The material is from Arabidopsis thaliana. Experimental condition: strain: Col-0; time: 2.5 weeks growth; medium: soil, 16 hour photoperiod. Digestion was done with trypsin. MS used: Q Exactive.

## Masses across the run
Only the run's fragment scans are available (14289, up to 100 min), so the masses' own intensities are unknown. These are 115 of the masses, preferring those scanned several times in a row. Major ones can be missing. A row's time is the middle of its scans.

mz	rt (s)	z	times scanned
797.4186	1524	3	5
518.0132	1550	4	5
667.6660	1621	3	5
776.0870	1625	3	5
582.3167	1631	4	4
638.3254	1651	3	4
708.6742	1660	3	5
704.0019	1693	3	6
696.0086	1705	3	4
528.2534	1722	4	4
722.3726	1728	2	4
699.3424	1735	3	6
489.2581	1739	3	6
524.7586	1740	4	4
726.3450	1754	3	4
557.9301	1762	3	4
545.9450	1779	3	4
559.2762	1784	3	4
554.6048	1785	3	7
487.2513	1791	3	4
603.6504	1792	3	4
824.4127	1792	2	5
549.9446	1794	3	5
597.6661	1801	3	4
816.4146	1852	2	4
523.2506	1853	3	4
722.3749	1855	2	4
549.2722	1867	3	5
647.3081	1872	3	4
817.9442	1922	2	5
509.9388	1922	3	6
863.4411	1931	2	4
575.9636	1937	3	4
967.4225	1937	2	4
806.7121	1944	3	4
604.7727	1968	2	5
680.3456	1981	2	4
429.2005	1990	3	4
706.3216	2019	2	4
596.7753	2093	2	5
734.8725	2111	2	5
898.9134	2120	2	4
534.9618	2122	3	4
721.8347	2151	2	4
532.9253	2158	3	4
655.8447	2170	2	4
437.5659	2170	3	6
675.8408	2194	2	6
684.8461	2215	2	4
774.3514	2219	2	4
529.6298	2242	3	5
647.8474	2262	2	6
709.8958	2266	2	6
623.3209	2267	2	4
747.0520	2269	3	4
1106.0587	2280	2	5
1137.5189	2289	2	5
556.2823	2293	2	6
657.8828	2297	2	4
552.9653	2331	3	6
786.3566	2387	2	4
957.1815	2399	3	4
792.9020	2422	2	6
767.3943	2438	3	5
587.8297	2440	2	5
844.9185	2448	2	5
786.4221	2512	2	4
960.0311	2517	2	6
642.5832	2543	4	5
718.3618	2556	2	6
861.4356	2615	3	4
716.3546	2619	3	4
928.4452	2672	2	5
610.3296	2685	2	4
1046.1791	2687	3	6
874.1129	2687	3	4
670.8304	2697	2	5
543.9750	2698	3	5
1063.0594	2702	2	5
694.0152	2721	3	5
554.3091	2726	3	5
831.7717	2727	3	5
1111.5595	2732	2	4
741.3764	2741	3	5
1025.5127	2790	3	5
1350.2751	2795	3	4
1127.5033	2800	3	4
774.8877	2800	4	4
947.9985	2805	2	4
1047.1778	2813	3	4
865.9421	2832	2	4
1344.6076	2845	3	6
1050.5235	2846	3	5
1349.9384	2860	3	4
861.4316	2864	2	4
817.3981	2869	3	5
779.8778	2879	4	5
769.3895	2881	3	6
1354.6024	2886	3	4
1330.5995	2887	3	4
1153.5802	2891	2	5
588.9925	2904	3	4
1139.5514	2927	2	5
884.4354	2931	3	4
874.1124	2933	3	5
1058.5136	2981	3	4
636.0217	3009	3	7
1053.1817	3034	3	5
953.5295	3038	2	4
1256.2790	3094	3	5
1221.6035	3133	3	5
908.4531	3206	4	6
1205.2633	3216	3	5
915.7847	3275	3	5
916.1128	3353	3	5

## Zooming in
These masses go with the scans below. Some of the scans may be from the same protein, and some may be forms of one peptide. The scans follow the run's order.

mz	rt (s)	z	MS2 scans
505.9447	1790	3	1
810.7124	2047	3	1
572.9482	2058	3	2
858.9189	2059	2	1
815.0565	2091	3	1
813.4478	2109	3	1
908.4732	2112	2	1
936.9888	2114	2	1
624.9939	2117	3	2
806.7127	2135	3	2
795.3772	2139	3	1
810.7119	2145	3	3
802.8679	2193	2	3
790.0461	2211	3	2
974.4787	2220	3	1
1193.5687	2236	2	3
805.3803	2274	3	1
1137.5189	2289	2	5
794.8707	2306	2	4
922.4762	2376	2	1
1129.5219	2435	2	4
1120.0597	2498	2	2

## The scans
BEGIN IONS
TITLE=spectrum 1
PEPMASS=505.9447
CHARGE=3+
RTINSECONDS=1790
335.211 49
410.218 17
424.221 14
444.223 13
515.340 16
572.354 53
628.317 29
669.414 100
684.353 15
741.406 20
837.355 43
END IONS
Rank 1: PSKEIEYPGQVLR (prob. 0.85)
Identified fragments:
335.211 → y6++
424.221 → b7++
515.340 → y4+
572.354 → y5+
669.414 → y6+
684.353 → b6+

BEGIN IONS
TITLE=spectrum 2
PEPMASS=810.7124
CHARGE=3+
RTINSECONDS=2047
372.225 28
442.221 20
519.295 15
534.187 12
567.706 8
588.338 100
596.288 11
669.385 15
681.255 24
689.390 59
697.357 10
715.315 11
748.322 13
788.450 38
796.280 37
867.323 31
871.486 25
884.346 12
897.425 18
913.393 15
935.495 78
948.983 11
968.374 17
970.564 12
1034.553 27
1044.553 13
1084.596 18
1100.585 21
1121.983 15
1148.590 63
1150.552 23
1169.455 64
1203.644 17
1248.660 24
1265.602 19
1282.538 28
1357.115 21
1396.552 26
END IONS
Rank 1: [Formyl]-FEDNFDATSNLNVM[Oxidation]VTPTDKK (prob. 0.90)
Identified fragments:
372.225 → y3-H2O+
534.187 → b4+
588.338 → y5+
681.255 → b5+
689.390 → y6+
788.450 → y7+
796.280 → b6+
867.323 → b7+
935.495 → y8+
948.983 → y17++
968.374 → b8+
970.564 → y9-CH4SO+
1034.553 → y9+
1148.590 → y10+
1169.455 → b10+
1282.538 → b11+
1396.552 → b12+

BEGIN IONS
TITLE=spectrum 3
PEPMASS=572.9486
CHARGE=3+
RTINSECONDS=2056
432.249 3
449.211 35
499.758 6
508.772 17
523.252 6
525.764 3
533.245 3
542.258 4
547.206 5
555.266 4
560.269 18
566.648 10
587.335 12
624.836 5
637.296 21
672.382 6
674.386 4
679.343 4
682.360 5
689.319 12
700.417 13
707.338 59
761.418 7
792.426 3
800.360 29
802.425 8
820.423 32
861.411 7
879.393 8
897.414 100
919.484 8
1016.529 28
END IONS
Rank 1: KTNTDFLPYNGDGFK (prob. 0.90)
Identified fragments:
449.211 → y8++
523.252 → y5+
542.258 → b5-H2O+
560.269 → b5+
637.296 → y6+
679.343 → a6+
707.338 → b6+
792.426 → a7+
800.360 → y7+
820.423 → b7+
897.414 → y8+

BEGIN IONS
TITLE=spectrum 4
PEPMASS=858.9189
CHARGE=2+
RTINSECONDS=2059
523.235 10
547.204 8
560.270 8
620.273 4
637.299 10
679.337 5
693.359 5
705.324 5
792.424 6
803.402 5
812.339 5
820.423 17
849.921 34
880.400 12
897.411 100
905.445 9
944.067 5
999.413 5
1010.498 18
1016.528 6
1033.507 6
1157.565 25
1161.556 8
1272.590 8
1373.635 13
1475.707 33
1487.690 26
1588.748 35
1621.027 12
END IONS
The same neutral mass as scan 3, in a different charge state and at about the same time. The peaks in common include scan 3's b5+, b7+, y6+ and y8+.
Rank 1: KTNTDFLPYNGDGFK (prob. 0.99)
Identified fragments:
560.270 → b5+
620.273 → y6-NH3+
637.299 → y6+
792.424 → a7+
803.402 → b7-NH3+
820.423 → b7+
849.921 → p-H2O++
880.400 → y8-NH3+
897.411 → y8+
1010.498 → y9+
1157.565 → y10+
1272.590 → y11+
1373.635 → y12+
1487.690 → y13+
1588.748 → y14+

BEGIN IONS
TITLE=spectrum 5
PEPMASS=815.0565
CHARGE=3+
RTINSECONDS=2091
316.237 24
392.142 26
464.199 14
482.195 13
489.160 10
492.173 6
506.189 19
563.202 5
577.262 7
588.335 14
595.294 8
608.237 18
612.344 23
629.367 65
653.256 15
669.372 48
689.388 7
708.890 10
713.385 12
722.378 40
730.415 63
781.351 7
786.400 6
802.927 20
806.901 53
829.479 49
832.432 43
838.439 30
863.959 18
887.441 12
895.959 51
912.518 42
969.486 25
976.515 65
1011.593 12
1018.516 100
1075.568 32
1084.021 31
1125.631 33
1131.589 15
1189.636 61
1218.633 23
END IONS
Rank 1: FEDNFDATSNLNVM[Carbamidomethyl]VTPTDKK (prob. 0.70)
Identified fragments:
392.142 → b3+
489.160 → b4-NH3+
492.173 → internal DNFD
506.189 → b4+
588.335 → y5+
653.256 → b5+
689.388 → y6+
708.890 → y12++
802.927 → y14++
838.439 → y15++
887.441 → y16-NH3++
895.959 → y16++
969.486 → y17++
976.515 → y8+
1075.568 → y9+
1084.021 → y19++
1189.636 → y10+

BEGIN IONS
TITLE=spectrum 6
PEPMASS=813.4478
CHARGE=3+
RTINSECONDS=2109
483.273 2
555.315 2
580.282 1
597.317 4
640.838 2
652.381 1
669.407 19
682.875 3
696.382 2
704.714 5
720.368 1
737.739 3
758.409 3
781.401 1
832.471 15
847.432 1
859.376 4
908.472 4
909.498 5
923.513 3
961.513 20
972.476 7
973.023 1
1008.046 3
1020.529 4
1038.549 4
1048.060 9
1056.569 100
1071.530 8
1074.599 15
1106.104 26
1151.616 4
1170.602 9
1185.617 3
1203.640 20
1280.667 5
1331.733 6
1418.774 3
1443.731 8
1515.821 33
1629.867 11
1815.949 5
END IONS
Rank 1: VQVPAKWNPSKEIEYPGQVLR (prob. 0.99)
Identified fragments:
483.273 → internal PAKW
555.315 → internal PSKEI
597.317 → internal PAKWN
652.381 → y6-NH3+
669.407 → y6+
682.875 → b12++
704.714 → y18+++
737.739 → y19+++
758.409 → y13++
832.471 → y7+
908.472 → y15++
923.513 → b8+
961.513 → y8+
1008.046 → y17++
1048.060 → y18-NH3++
1056.569 → y18++
1074.599 → y9+
1106.104 → y19++
1203.640 → y10+
1331.733 → y11+
1418.774 → y12+
1515.821 → y13+
1629.867 → y14+
1815.949 → y15+

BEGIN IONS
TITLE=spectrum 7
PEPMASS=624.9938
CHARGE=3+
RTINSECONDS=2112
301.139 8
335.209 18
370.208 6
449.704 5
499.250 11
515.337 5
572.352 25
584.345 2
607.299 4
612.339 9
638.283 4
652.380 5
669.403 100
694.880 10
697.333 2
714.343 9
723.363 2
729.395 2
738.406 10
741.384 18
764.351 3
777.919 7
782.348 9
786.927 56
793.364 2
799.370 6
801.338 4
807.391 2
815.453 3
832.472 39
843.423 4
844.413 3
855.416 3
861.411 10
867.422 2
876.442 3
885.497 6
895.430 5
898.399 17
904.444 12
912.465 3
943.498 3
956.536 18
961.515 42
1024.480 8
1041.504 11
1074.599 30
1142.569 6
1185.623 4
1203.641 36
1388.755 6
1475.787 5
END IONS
Against scan 1, the neutral mass is about 357.15 Da heavier. Recurring here: that scan's y4+, y5+, y6+ and y6++. Moved by the same mass: scan 1's b6+ to 1041.504 (b8+ here).
Rank 1: WNPSK[Carbamidomethyl]EIEYPGQVLR (prob. 0.90)
Identified fragments:
335.209 → y6++
370.208 → internal PSK[Carbamidomethyl]
499.250 → internal PSK[Carbamidomethyl]E
515.337 → y4+
572.352 → y5+
612.339 → internal PSK[Carbamidomethyl]EI
652.380 → y6-NH3+
669.403 → y6+
694.880 → y11++
729.395 → y12-H2O++
738.406 → y12++
741.384 → internal PSK[Carbamidomethyl]EIE
777.919 → y13-H2O++
782.348 → b6-NH3+
786.927 → y13++
799.370 → b6+
815.453 → y7-NH3+
832.472 → y7+
895.430 → b7-NH3+
912.465 → b7+
943.498 → y8-H2O+
961.515 → y8+
1024.480 → b8-NH3+
1041.504 → b8+
1074.599 → y9+
1185.623 → y10-H2O+
1203.641 → y10+
1388.755 → y11+
1475.787 → y12+

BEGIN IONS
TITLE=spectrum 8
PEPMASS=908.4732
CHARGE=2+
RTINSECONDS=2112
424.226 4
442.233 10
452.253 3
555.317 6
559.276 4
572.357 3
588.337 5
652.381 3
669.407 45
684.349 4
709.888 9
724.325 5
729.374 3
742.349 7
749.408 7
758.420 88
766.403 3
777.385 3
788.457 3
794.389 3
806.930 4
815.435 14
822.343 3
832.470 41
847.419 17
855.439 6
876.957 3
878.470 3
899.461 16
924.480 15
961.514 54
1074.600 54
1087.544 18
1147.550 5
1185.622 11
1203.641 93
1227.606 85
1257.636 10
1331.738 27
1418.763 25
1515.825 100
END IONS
Against scan 7, the neutral mass is about 57.03 Da lighter. Recurring here: scan 7's y5+, y6+, y7+, y8+, y9+ and y10+. Moved by the same mass, divided by the ion's charge: scan 7's b6+ to 742.349, b7+ to 855.439, y11+ to 1331.738, y12+ to 1418.763, y12++ to 709.888.
Rank 1: WNPSKEIEYPGQVLR (prob. 0.99)
Identified fragments:
442.233 → internal PSKE
555.317 → internal PSKEI
572.357 → y5+
652.381 → y6-NH3+
669.407 → y6+
709.888 → y12++
742.349 → b6+
749.408 → y13-H2O++
758.420 → y13++
806.930 → y14-NH3++
815.435 → y14++
832.470 → y7+
855.439 → b7+
961.514 → y8+
1074.600 → y9+
1147.550 → b9+
1185.622 → y10-H2O+
1203.641 → y10+
1331.738 → y11+
1418.763 → y12+
1515.825 → y13+

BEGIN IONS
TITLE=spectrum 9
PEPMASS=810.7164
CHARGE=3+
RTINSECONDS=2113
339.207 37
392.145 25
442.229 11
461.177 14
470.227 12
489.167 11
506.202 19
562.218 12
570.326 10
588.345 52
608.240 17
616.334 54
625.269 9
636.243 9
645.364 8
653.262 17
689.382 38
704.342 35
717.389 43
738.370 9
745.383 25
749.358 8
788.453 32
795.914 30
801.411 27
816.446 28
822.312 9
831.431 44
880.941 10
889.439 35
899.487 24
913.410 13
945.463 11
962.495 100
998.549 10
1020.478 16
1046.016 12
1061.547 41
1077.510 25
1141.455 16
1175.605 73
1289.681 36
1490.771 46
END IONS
Rank 1: FEDNFDATSNLNVM[Oxidation]VT[Formyl]PTDKK (prob. 0.15); else FEDNFDATSNLNVM[Oxidation]VTPT[Formyl]DKK (prob. 0.15)
The doubt is over which residue is modified.
Identified fragments, taking the likeliest candidate:
392.145 → b3+
489.167 → b4-NH3+
506.202 → b4+
570.326 → y5-H2O+
588.345 → y5+
625.269 → a5+
636.243 → b5-NH3+
653.262 → b5+
717.389 → y6+
816.446 → y7+
822.312 → b7-NH3+
880.941 → y16-NH3++
889.439 → y16++
899.487 → y8-CH4SO+
945.463 → y8-H2O+
1077.510 → y19++
1141.455 → b10+
1289.681 → y11+
1490.771 → y13+

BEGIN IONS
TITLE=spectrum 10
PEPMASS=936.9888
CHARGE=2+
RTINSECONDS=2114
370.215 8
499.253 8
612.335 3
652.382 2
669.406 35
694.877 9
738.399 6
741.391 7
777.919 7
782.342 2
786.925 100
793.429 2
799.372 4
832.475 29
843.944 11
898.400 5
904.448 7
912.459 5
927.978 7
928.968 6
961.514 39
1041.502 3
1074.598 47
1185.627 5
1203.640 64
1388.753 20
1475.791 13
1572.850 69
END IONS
Same neutral mass as scan 7, at another charge and at about the same time. Recurring here: scan 7's y8+, y9+, y10+, y11+, y11++, y12+, y12++ and y13++.
Rank 1: WNPSK[Carbamidomethyl]EIEYPGQVLR (prob. 0.75)
Identified fragments:
499.253 → internal PSK[Carbamidomethyl]E
612.335 → internal PSK[Carbamidomethyl]EI
652.382 → y6-NH3+
669.406 → y6+
694.877 → y11++
738.399 → y12++
777.919 → y13-H2O++
782.342 → b6-NH3+
786.925 → y13++
799.372 → b6+
832.475 → y7+
843.944 → y14++
912.459 → b7+
927.978 → p-H2O++
961.514 → y8+
1041.502 → b8+
1074.598 → y9+
1185.627 → y10-H2O+
1203.640 → y10+
1388.753 → y11+
1475.791 → y12+
1572.850 → y13+

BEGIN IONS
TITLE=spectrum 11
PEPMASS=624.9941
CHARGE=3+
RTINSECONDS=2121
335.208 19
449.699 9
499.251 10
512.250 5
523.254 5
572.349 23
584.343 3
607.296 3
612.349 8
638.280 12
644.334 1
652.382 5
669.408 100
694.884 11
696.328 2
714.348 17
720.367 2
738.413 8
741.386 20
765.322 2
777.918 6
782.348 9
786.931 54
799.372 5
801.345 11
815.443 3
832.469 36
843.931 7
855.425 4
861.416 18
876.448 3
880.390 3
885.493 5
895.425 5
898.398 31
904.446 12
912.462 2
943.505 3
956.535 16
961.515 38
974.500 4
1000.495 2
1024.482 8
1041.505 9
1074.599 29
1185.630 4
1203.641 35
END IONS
Same precursor as scan 7 and at about the same time. The peaks in common include that scan's y6+, y6++, y7+, y8+, y9+, y10+, y11++ and y13++.
Rank 1: WNPSK[Carbamidomethyl]EIEYPGQVLR (prob. 0.75)
Identified fragments:
335.208 → y6++
499.251 → internal PSK[Carbamidomethyl]E
512.250 → b8-H2O++
572.349 → y5+
652.382 → y6-NH3+
669.408 → y6+
694.884 → y11++
741.386 → internal PSK[Carbamidomethyl]EIE
777.918 → y13-H2O++
782.348 → b6-NH3+
786.931 → y13++
799.372 → b6+
815.443 → y7-NH3+
832.469 → y7+
912.462 → b7+
943.505 → y8-H2O+
961.515 → y8+
1024.482 → b8-NH3+
1041.505 → b8+
1074.599 → y9+
1185.630 → y10-H2O+
1203.641 → y10+

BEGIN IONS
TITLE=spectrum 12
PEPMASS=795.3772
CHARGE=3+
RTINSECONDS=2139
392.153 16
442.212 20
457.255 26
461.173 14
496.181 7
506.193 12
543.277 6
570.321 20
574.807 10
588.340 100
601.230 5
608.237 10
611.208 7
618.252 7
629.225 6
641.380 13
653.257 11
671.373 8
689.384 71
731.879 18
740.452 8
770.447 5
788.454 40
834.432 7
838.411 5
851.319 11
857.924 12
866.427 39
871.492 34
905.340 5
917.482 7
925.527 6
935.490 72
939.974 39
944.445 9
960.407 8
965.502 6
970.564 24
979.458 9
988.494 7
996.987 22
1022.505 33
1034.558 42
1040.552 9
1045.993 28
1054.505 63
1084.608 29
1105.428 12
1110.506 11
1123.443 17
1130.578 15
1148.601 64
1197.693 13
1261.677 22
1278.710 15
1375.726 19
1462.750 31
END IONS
Against scan 2, this peptide measures about 46.01 Da lighter. Recurring here: scan 2's y5+, y6+, y7+, y8+, y9+ and y10+. Shifted by that mass: that scan's b10+ to 1123.443.
Rank 1: FEDNFD[Dehydrated]ATSNLNVM[Oxidation]VTPTDKK (prob. 0.75); else FEDNFDAT[Dehydrated]SNLNVM[Oxidation]VTPTDKK (prob. 0.10)
The doubt is over which residue is modified.
Identified fragments, taking the likeliest candidate:
392.153 → b3+
506.193 → b4+
570.321 → y5-H2O+
574.807 → y10++
588.340 → y5+
653.257 → b5+
671.373 → y6-H2O+
689.384 → y6+
731.879 → y13++
770.447 → y7-H2O+
788.454 → y7+
834.432 → y16-CH4SO++
857.924 → y16-NH3++
866.427 → y16++
871.492 → y8-CH4SO+
905.340 → b8-NH3+
917.482 → y8-H2O+
935.490 → y8+
939.974 → y17++
970.564 → y9-CH4SO+
988.494 → y18-NH3++
996.987 → y18++
1022.505 → y19-CH4SO++
1034.558 → y9+
1045.993 → y19-NH3++
1054.505 → y19++
1084.608 → y10-CH4SO+
1105.428 → b10-H2O+
1110.506 → b20-H2O++
1123.443 → b10+
1130.578 → y10-H2O+
1148.601 → y10+
1197.693 → y11-CH4SO+
1261.677 → y11+
1375.726 → y12+
1462.750 → y13+

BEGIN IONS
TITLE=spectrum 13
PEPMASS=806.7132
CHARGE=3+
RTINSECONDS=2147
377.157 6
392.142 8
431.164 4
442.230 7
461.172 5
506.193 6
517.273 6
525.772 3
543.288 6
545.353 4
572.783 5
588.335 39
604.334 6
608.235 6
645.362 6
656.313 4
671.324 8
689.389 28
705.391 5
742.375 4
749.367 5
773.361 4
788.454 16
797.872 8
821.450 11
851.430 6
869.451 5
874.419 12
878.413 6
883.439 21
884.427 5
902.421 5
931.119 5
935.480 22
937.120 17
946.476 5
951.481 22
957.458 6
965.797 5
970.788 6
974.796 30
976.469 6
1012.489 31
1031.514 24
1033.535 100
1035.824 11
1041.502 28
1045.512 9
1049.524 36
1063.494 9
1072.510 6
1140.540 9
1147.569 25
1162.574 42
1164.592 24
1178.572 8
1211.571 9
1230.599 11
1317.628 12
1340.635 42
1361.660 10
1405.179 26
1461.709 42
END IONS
Rank 1: FEDNFDATSNLNVM[Dioxidation]VTPTDKK (prob. 0.40)
Identified fragments:
392.142 → b3+
442.230 → internal PTDK
506.193 → b4+
517.273 → y9-NH3++
525.772 → y9++
588.335 → y5+
689.389 → y6+
788.454 → y7+
874.419 → y16-H2O++
883.439 → y16++
951.481 → y8+
1033.535 → y9-NH3+
1147.569 → y10-NH3+
1164.592 → y10+
1461.709 → y13-NH3+

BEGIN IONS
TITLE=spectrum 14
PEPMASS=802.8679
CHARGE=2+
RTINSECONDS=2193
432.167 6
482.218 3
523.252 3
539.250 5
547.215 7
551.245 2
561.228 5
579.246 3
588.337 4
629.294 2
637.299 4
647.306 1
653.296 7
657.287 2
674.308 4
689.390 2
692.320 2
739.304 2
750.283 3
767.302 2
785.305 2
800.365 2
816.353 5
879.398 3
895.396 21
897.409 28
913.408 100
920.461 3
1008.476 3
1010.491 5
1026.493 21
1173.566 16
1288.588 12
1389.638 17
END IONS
Rank 1: TNTDFLP[Oxidation]YNGDGFK (prob. 0.40)
Identified fragments:
432.167 → b4+
523.252 → y5+
551.245 → a5+
561.228 → b5-H2O+
579.246 → b5+
637.299 → y6+
674.308 → b6-H2O+
692.320 → b6+
800.365 → y7+
895.396 → y8-H2O+
913.408 → y8+
1008.476 → y9-H2O+
1026.493 → y9+
1173.566 → y10+
1288.588 → y11+
1389.638 → y12+

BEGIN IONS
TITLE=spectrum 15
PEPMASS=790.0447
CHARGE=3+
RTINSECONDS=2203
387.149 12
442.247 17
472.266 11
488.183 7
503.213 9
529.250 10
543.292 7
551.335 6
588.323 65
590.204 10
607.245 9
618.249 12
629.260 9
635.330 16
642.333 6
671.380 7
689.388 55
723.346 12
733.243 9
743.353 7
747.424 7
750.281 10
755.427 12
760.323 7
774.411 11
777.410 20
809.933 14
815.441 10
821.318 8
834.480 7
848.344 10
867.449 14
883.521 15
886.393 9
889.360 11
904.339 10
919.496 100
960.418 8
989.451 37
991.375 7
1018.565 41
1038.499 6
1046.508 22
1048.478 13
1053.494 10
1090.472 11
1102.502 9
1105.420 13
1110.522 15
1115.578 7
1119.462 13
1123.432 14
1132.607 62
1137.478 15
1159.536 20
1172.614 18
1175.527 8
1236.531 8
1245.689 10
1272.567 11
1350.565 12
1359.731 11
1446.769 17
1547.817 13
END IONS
Rank 1: FED[Dehydrated]NFDATSNLNVMVTPTDKK (prob. 0.85)
Identified fragments:
488.183 → b4+
671.380 → y6-H2O+
689.388 → y6+
733.243 → b6-NH3+
750.281 → b6+
774.411 → y14++
809.933 → y15++
821.318 → b7+
867.449 → y16++
904.339 → b8-H2O+
919.496 → y8+
991.375 → b9-H2O+
1018.565 → y9+
1046.508 → y19++
1102.502 → b20-H2O++
1105.420 → b10-H2O+
1115.578 → y10-NH3+
1123.432 → b10+
1132.607 → y10+
1236.531 → b11+
1245.689 → y11+
1350.565 → b12+
1359.731 → y12+
1446.769 → y13+
1547.817 → y14+

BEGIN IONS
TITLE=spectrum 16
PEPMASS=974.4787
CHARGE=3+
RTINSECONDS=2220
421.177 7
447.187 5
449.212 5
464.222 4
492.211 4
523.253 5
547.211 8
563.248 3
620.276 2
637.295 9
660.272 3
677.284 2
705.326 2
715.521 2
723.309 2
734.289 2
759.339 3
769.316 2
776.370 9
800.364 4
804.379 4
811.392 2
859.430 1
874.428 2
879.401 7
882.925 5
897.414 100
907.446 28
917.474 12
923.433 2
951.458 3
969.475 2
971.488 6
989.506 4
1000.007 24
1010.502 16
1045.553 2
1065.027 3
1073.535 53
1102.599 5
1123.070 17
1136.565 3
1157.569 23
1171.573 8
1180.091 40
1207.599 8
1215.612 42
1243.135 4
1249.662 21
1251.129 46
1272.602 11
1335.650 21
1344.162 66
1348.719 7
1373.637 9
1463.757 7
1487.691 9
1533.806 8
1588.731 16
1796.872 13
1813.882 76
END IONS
Compared with scan 3, this peptide measures about 1204.59 Da heavier. Shared peaks include that scan's y5+, y6+, y7+, y8+ and y8++.
Rank 1: AYGEAANVFGKPKTNTDFLPYNGDGFK (prob. 0.99)
Identified fragments:
421.177 → b4+
449.212 → y8++
492.211 → b5+
523.253 → y5+
563.248 → b6+
620.276 → y6-NH3+
637.295 → y6+
660.272 → b7-NH3+
677.284 → b7+
759.339 → b8-NH3+
776.370 → b8+
800.364 → y7+
874.428 → b17-NH3++
879.401 → y8-H2O+
882.925 → b17++
897.414 → y8+
907.446 → y16++
923.433 → b9+
971.488 → y17++
1000.007 → y18++
1010.502 → y9+
1065.027 → y19-NH3++
1073.535 → y19++
1123.070 → y20++
1157.569 → y10+
1171.573 → y21-NH3++
1180.091 → y21++
1215.612 → y22++
1251.129 → y23++
1272.602 → y11+
1335.650 → y25-NH3++
1344.162 → y25++
1373.637 → y12+
1487.691 → y13+
1588.731 → y14+
1796.872 → y16-NH3+
1813.882 → y16+

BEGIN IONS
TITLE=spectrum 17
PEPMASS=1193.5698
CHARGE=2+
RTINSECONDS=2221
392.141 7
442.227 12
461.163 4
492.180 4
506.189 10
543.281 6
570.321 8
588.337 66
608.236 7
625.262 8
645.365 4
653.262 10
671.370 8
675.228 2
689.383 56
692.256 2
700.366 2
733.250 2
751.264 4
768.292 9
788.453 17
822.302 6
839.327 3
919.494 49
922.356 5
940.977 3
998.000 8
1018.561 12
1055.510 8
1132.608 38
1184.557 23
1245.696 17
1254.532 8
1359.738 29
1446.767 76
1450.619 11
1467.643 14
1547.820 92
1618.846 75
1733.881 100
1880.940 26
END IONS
Against scan 15, this peptide measures about 18.01 Da heavier. Recurring here: scan 15's y6+, y8+, y9+, y10+, y11+, y12+, y13+ and y14+. Moved by the same mass, divided by the ion's charge: scan 15's b4+ to 506.189, b6+ to 768.292, b7+ to 839.327, b11+ to 1254.532, y19++ to 1055.510.
Rank 1: FEDNFDATSNLNVMVTPTDKK (prob. 0.99)
Identified fragments:
392.141 → b3+
506.189 → b4+
570.321 → y5-H2O+
588.337 → y5+
625.262 → a5+
653.262 → b5+
671.370 → y6-H2O+
689.383 → y6+
751.264 → b6-NH3+
768.292 → b6+
788.453 → y7+
822.302 → b7-NH3+
839.327 → b7+
919.494 → y8+
922.356 → b8-H2O+
940.977 → y17++
998.000 → y18++
1018.561 → y9+
1055.510 → y19++
1132.608 → y10+
1184.557 → p-H2O++
1245.696 → y11+
1254.532 → b11+
1359.738 → y12+
1446.767 → y13+
1450.619 → b13-NH3+
1467.643 → b13+
1547.820 → y14+
1618.846 → y15+
1733.881 → y16+
1880.940 → y17+

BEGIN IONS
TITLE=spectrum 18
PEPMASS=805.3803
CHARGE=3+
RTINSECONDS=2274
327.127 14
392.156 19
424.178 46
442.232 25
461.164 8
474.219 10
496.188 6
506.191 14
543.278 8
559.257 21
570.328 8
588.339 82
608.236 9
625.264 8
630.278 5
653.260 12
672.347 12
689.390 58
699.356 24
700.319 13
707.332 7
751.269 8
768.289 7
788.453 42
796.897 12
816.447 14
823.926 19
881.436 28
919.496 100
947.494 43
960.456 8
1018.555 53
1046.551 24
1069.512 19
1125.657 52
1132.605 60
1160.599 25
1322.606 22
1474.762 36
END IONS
Against scan 2, this peptide measures about 16.00 Da lighter. Shared peaks include that scan's y5+, y6+ and y7+. Shifted by that mass: that scan's y8+ to 919.496, y9+ to 1018.555, y10+ to 1132.605.
Rank 1: FEDNFDATS[Formyl]NLNVMVTPTDKK (prob. 0.80)
Identified fragments:
442.232 → internal PTDK
506.191 → b4+
570.328 → y5-H2O+
588.339 → y5+
625.264 → a5+
653.260 → b5+
689.390 → y6+
751.269 → b6-NH3+
768.289 → b6+
788.453 → y7+
823.926 → y15++
881.436 → y16++
919.496 → y8+
1018.555 → y9+
1069.512 → y19++
1132.605 → y10+
1474.762 → y13+

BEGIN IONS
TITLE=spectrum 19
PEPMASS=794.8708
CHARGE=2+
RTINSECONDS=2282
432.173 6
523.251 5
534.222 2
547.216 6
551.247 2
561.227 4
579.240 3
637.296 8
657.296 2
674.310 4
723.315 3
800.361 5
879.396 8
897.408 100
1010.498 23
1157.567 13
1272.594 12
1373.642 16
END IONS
Against scan 4, this peptide measures about 128.10 Da lighter. Recurring here: scan 4's y6+, y8+, y9+, y10+, y11+ and y12+. Moved by the same mass: scan 4's b5+ to 432.173 (b4+ here).
Rank 1: TNTDFLPYNGDGFK (prob. 0.99)
Identified fragments:
432.173 → b4+
523.251 → y5+
547.216 → internal PYNGD
551.247 → a5+
561.227 → b5-H2O+
579.240 → b5+
637.296 → y6+
674.310 → b6-H2O+
800.361 → y7+
879.396 → y8-H2O+
897.408 → y8+
1010.498 → y9+
1157.567 → y10+
1272.594 → y11+
1373.642 → y12+

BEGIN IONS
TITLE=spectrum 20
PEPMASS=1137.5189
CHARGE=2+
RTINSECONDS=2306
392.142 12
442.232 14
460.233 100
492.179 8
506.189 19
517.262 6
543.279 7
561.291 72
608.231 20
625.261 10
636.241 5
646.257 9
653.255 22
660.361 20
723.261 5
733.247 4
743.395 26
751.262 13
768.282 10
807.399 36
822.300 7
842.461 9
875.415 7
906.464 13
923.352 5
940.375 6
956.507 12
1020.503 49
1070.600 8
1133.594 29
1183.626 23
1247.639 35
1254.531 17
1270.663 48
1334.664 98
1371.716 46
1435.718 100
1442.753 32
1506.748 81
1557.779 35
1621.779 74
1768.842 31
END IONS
Relative to scan 17, the neutral mass is about 112.10 Da lighter. The peaks in common include that scan's b3+, b4+, b5+, b6+ and b11+. Moved by the same mass: that scan's y8+ to 807.399 (y7+ here), y9+ to 906.464 (y8+ here), y10+ to 1020.503 (y9+ here), y11+ to 1133.594 (y10+ here), y12+ to 1247.639 (y11+ here).
Rank 1: FEDNFDATSNLNVM[Oxidation]VTPTDK (prob. 0.99)
Identified fragments:
392.142 → b3+
442.232 → y4-H2O+
460.233 → y4+
506.189 → b4+
543.279 → y5-H2O+
561.291 → y5+
625.261 → a5+
636.241 → b5-NH3+
653.255 → b5+
660.361 → y6+
743.395 → y7-CH4SO+
751.262 → b6-NH3+
768.282 → b6+
807.399 → y7+
822.300 → b7-NH3+
842.461 → y8-CH4SO+
906.464 → y8+
923.352 → b8-NH3+
940.375 → b8+
956.507 → y9-CH4SO+
1020.503 → y9+
1133.594 → y10+
1247.639 → y11+
1254.531 → b11+
1270.663 → y12-CH4SO+
1334.664 → y12+
1371.716 → y13-CH4SO+
1435.718 → y13+
1442.753 → y14-CH4SO+
1506.748 → y14+
1557.779 → y15-CH4SO+
1621.779 → y15+
1768.842 → y16+

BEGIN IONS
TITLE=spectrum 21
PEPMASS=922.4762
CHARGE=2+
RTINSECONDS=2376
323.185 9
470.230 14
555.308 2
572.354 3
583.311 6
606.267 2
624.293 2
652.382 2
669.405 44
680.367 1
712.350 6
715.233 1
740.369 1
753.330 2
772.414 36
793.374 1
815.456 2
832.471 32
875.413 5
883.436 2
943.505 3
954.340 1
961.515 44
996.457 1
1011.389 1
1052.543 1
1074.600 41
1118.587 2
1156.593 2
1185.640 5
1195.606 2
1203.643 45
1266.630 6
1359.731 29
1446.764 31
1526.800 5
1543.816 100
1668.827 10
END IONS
Against scan 8, the neutral mass is about 28.01 Da heavier. Recurring here: that scan's y5+, y6+, y7+, y8+, y9+ and y10+. Shifted by that mass, divided by the ion's charge: scan 8's b7+ to 883.436, y11+ to 1359.731, y12+ to 1446.764, y13+ to 1543.816, y13++ to 772.414.
Rank 1: WNPSK[Formyl]EIEYPGQVLR (prob. 0.90)
Identified fragments:
470.230 → internal PSK[Formyl]E
572.354 → y5+
583.311 → internal PSK[Formyl]EI
652.382 → y6-NH3+
669.405 → y6+
680.367 → y11++
712.350 → internal PSK[Formyl]EIE
753.330 → b6-NH3+
772.414 → y13++
832.471 → y7+
883.436 → b7+
943.505 → y8-H2O+
961.515 → y8+
1074.600 → y9+
1185.640 → y10-H2O+
1203.643 → y10+
1359.731 → y11+
1446.764 → y12+
1526.800 → y13-NH3+
1543.816 → y13+

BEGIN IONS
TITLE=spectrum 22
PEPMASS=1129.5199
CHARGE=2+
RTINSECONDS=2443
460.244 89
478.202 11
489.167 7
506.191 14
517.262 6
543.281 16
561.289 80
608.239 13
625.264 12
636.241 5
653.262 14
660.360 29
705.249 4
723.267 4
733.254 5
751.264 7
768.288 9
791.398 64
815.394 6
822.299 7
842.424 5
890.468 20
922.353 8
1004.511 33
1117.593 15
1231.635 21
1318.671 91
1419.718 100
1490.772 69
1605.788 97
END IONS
Relative to scan 20, the neutral mass is about 16.00 Da lighter. Recurring here: scan 20's b4+, b5+, b6+, y4+, y5+ and y6+. Shifted by that mass: that scan's y7+ to 791.398, y8+ to 890.468, y9+ to 1004.511, y10+ to 1117.593, y11+ to 1231.635.
Rank 1: FEDNFDATSNLNVMVTPTDK (prob. 0.99)
Identified fragments:
460.244 → y4+
489.167 → b4-NH3+
506.191 → b4+
543.281 → y5-H2O+
561.289 → y5+
625.264 → a5+
636.241 → b5-NH3+
653.262 → b5+
660.360 → y6+
751.264 → b6-NH3+
768.288 → b6+
791.398 → y7+
822.299 → b7-NH3+
890.468 → y8+
922.353 → b8-H2O+
1004.511 → y9+
1117.593 → y10+
1231.635 → y11+
1318.671 → y12+
1419.718 → y13+
1490.772 → y14+
1605.788 → y15+

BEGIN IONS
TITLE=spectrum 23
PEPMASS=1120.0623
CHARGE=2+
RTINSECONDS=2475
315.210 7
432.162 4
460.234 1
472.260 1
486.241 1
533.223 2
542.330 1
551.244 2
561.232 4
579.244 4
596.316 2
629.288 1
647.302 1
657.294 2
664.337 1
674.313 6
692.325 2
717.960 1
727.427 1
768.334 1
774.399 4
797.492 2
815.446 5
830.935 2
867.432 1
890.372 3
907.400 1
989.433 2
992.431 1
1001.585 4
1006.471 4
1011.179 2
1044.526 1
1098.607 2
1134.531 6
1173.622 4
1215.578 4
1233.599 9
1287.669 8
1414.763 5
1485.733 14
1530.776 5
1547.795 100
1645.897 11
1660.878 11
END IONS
Rank 1: TNTDFLPYNGDGFK[Formyl]VQVPAK (prob. 0.40)
Identified fragments:
542.330 → y5+
551.244 → a5+
561.232 → b5-H2O+
579.244 → b5+
664.337 → a6+
674.313 → b6-H2O+
692.325 → b6+
774.399 → y14++
797.492 → y7+
830.935 → y15++
1001.585 → y9+
1098.607 → y10-H2O+
1173.622 → y11+
1287.669 → y12+
1530.776 → y14-NH3+
1547.795 → y14+
1660.878 → y15+

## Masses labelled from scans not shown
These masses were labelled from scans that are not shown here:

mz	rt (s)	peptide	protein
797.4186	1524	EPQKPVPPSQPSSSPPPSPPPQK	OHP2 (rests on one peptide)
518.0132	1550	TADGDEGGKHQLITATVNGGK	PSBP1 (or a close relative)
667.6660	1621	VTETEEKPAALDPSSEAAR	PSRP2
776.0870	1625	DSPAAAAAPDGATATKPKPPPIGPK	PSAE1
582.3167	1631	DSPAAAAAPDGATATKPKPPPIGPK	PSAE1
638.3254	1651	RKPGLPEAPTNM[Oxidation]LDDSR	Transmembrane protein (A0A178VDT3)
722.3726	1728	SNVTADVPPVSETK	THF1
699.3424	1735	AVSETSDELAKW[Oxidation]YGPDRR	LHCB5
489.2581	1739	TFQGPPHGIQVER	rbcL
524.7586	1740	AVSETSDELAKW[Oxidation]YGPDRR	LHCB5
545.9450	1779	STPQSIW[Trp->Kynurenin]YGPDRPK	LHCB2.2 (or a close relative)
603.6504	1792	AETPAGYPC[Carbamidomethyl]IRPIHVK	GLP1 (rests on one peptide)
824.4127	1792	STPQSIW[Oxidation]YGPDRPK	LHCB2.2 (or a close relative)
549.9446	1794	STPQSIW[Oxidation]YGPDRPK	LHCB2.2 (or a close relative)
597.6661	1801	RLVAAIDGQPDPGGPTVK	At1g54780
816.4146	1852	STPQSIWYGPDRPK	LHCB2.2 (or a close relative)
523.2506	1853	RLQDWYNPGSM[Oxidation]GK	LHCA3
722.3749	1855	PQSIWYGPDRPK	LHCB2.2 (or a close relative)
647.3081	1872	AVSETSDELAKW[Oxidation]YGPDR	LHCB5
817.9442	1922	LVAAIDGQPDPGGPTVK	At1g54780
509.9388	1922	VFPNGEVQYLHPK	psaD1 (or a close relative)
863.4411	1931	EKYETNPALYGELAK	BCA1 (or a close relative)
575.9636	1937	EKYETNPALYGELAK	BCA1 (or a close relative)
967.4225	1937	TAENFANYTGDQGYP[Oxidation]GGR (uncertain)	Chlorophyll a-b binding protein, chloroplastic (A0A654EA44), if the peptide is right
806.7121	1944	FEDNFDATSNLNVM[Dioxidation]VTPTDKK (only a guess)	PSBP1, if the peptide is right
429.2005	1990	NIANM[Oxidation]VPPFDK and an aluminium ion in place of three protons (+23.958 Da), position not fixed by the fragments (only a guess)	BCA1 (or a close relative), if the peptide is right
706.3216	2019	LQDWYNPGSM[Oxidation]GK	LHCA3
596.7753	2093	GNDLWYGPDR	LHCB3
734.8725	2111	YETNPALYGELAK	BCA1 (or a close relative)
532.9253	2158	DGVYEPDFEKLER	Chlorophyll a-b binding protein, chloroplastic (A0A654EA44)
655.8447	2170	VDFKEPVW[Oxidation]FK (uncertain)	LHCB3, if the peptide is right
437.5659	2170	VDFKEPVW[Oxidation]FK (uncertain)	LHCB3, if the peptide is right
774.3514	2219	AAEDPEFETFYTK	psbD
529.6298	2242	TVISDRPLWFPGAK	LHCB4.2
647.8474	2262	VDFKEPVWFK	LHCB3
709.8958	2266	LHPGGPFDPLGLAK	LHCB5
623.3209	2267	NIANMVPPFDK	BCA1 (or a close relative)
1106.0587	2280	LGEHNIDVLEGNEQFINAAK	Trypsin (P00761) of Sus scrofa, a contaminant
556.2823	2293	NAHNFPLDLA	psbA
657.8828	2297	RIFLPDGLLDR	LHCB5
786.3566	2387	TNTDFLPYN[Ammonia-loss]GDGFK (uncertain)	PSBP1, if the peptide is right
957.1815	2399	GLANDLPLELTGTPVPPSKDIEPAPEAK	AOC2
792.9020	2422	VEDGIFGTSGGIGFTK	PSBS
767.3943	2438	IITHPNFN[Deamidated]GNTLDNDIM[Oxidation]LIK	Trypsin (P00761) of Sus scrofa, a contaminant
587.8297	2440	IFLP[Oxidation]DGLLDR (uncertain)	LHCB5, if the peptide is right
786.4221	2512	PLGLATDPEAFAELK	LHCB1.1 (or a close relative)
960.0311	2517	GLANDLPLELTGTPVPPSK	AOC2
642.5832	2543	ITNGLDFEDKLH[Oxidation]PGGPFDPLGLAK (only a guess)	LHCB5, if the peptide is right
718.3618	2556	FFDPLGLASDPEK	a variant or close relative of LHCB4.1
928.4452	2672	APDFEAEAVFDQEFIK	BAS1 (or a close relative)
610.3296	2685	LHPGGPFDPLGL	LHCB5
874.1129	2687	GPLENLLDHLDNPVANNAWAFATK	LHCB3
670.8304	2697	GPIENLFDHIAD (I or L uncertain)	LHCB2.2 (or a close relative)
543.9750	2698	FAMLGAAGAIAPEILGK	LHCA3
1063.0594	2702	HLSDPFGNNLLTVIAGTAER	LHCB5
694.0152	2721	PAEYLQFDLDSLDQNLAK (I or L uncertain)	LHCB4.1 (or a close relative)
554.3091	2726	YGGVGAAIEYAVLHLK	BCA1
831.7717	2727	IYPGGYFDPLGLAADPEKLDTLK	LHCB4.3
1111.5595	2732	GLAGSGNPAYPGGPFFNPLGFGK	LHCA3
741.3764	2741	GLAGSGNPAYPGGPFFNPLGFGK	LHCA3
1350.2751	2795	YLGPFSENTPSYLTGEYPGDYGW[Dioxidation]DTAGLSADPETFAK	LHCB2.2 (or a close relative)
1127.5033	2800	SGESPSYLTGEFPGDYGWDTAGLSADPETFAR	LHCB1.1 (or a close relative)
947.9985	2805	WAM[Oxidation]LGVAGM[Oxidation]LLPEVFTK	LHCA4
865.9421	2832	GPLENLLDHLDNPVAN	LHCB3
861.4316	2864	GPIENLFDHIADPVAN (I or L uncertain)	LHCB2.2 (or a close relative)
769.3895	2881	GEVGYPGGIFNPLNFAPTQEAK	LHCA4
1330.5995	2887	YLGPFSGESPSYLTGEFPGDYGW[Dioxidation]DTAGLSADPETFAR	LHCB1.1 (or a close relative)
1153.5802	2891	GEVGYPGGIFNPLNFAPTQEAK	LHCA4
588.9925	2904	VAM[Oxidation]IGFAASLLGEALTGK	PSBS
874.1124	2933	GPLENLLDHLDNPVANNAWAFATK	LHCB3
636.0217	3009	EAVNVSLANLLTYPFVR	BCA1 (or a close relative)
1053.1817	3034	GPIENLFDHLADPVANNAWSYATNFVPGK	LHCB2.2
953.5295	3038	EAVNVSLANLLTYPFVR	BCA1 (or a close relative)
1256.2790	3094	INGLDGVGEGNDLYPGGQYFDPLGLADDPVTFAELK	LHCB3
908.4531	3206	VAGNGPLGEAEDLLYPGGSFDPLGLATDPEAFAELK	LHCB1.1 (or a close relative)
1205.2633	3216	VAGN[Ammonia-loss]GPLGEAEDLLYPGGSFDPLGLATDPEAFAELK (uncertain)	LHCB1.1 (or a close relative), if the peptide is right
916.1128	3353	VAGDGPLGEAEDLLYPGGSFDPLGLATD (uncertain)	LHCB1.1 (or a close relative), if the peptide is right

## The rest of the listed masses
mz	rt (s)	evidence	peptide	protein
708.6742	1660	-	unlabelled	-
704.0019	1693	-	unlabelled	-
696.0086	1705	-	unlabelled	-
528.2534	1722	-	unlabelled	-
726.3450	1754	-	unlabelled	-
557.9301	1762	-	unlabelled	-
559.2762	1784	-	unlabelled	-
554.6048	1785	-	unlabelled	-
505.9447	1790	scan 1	PSKEIEYPGQVLR	PSBP1
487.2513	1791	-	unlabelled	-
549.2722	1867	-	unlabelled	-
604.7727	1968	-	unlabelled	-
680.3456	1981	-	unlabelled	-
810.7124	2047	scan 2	[Formyl]-FEDNFDATSNLNVM[Oxidation]VTPTDKK	PSBP1
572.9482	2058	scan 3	KTNTDFLPYNGDGFK	PSBP1
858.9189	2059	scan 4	KTNTDFLPYNGDGFK	PSBP1
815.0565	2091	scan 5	FEDNFDATSNLNVM[Carbamidomethyl]VTPTDKK (uncertain)	PSBP1, if the peptide is right
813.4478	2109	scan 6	VQVPAKWNPSKEIEYPGQVLR	PSBP1
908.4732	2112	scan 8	WNPSKEIEYPGQVLR	PSBP1
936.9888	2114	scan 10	WNPSK[Carbamidomethyl]EIEYPGQVLR (uncertain)	PSBP1, if the peptide is right
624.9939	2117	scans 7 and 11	WNPSK[Carbamidomethyl]EIEYPGQVLR	PSBP1
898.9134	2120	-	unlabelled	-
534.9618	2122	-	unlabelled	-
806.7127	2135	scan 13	FEDNFDATSNLNVM[Dioxidation]VTPTDKK (only a guess)	PSBP1, if the peptide is right
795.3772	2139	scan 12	FEDNFD[Dehydrated]ATSNLNVM[Oxidation]VTPTDKK (site uncertain)	PSBP1
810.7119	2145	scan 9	FEDNFDATSNLNVM[Oxidation]VT[Formyl]PTDKK (only a guess)	PSBP1, if the peptide is right
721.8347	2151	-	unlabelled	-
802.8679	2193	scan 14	TNTDFLP[Oxidation]YNGDGFK (only a guess)	PSBP1, if the peptide is right
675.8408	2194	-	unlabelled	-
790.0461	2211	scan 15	FED[Dehydrated]NFDATSNLNVMVTPTDKK	PSBP1
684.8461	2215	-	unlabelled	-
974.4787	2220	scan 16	AYGEAANVFGKPKTNTDFLPYNGDGFK	PSBP1
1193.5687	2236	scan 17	FEDNFDATSNLNVMVTPTDKK	PSBP1
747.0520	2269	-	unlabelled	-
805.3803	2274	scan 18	FEDNFDATS[Formyl]NLNVMVTPTDKK (uncertain)	PSBP1, if the peptide is right
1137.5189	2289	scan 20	FEDNFDATSNLNVM[Oxidation]VTPTDK	PSBP1
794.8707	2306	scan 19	TNTDFLPYNGDGFK	PSBP1
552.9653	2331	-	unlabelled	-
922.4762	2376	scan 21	WNPSK[Formyl]EIEYPGQVLR	PSBP1
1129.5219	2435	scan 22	FEDNFDATSNLNVMVTPTDK	PSBP1
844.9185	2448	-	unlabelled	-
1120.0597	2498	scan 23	TNTDFLPYNGDGFK[Formyl]VQVPAK (only a guess)	PSBP1, if the peptide is right
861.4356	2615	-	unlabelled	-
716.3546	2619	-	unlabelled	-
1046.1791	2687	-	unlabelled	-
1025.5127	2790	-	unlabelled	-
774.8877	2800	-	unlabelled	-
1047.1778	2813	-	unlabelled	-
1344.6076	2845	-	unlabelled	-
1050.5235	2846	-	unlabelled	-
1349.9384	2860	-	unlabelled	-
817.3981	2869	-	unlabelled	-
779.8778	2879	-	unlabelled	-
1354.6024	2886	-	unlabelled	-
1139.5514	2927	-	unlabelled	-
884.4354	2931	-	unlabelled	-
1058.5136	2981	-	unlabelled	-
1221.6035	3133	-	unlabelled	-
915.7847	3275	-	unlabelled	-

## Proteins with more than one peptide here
- Scans 1, 2, 3, 4, 6, 7, 8, 12, 15, 16, 17, 19, 20, 21 and 22: 8 peptides of Oxygen-evolving enhancer protein 2-1, chloroplastic (PSBP1, Q42029). These scans cover residues 78-146 of its 263 residues. Scans 5, 9, 10, 11, 13, 14, 18 and 23 may belong here too.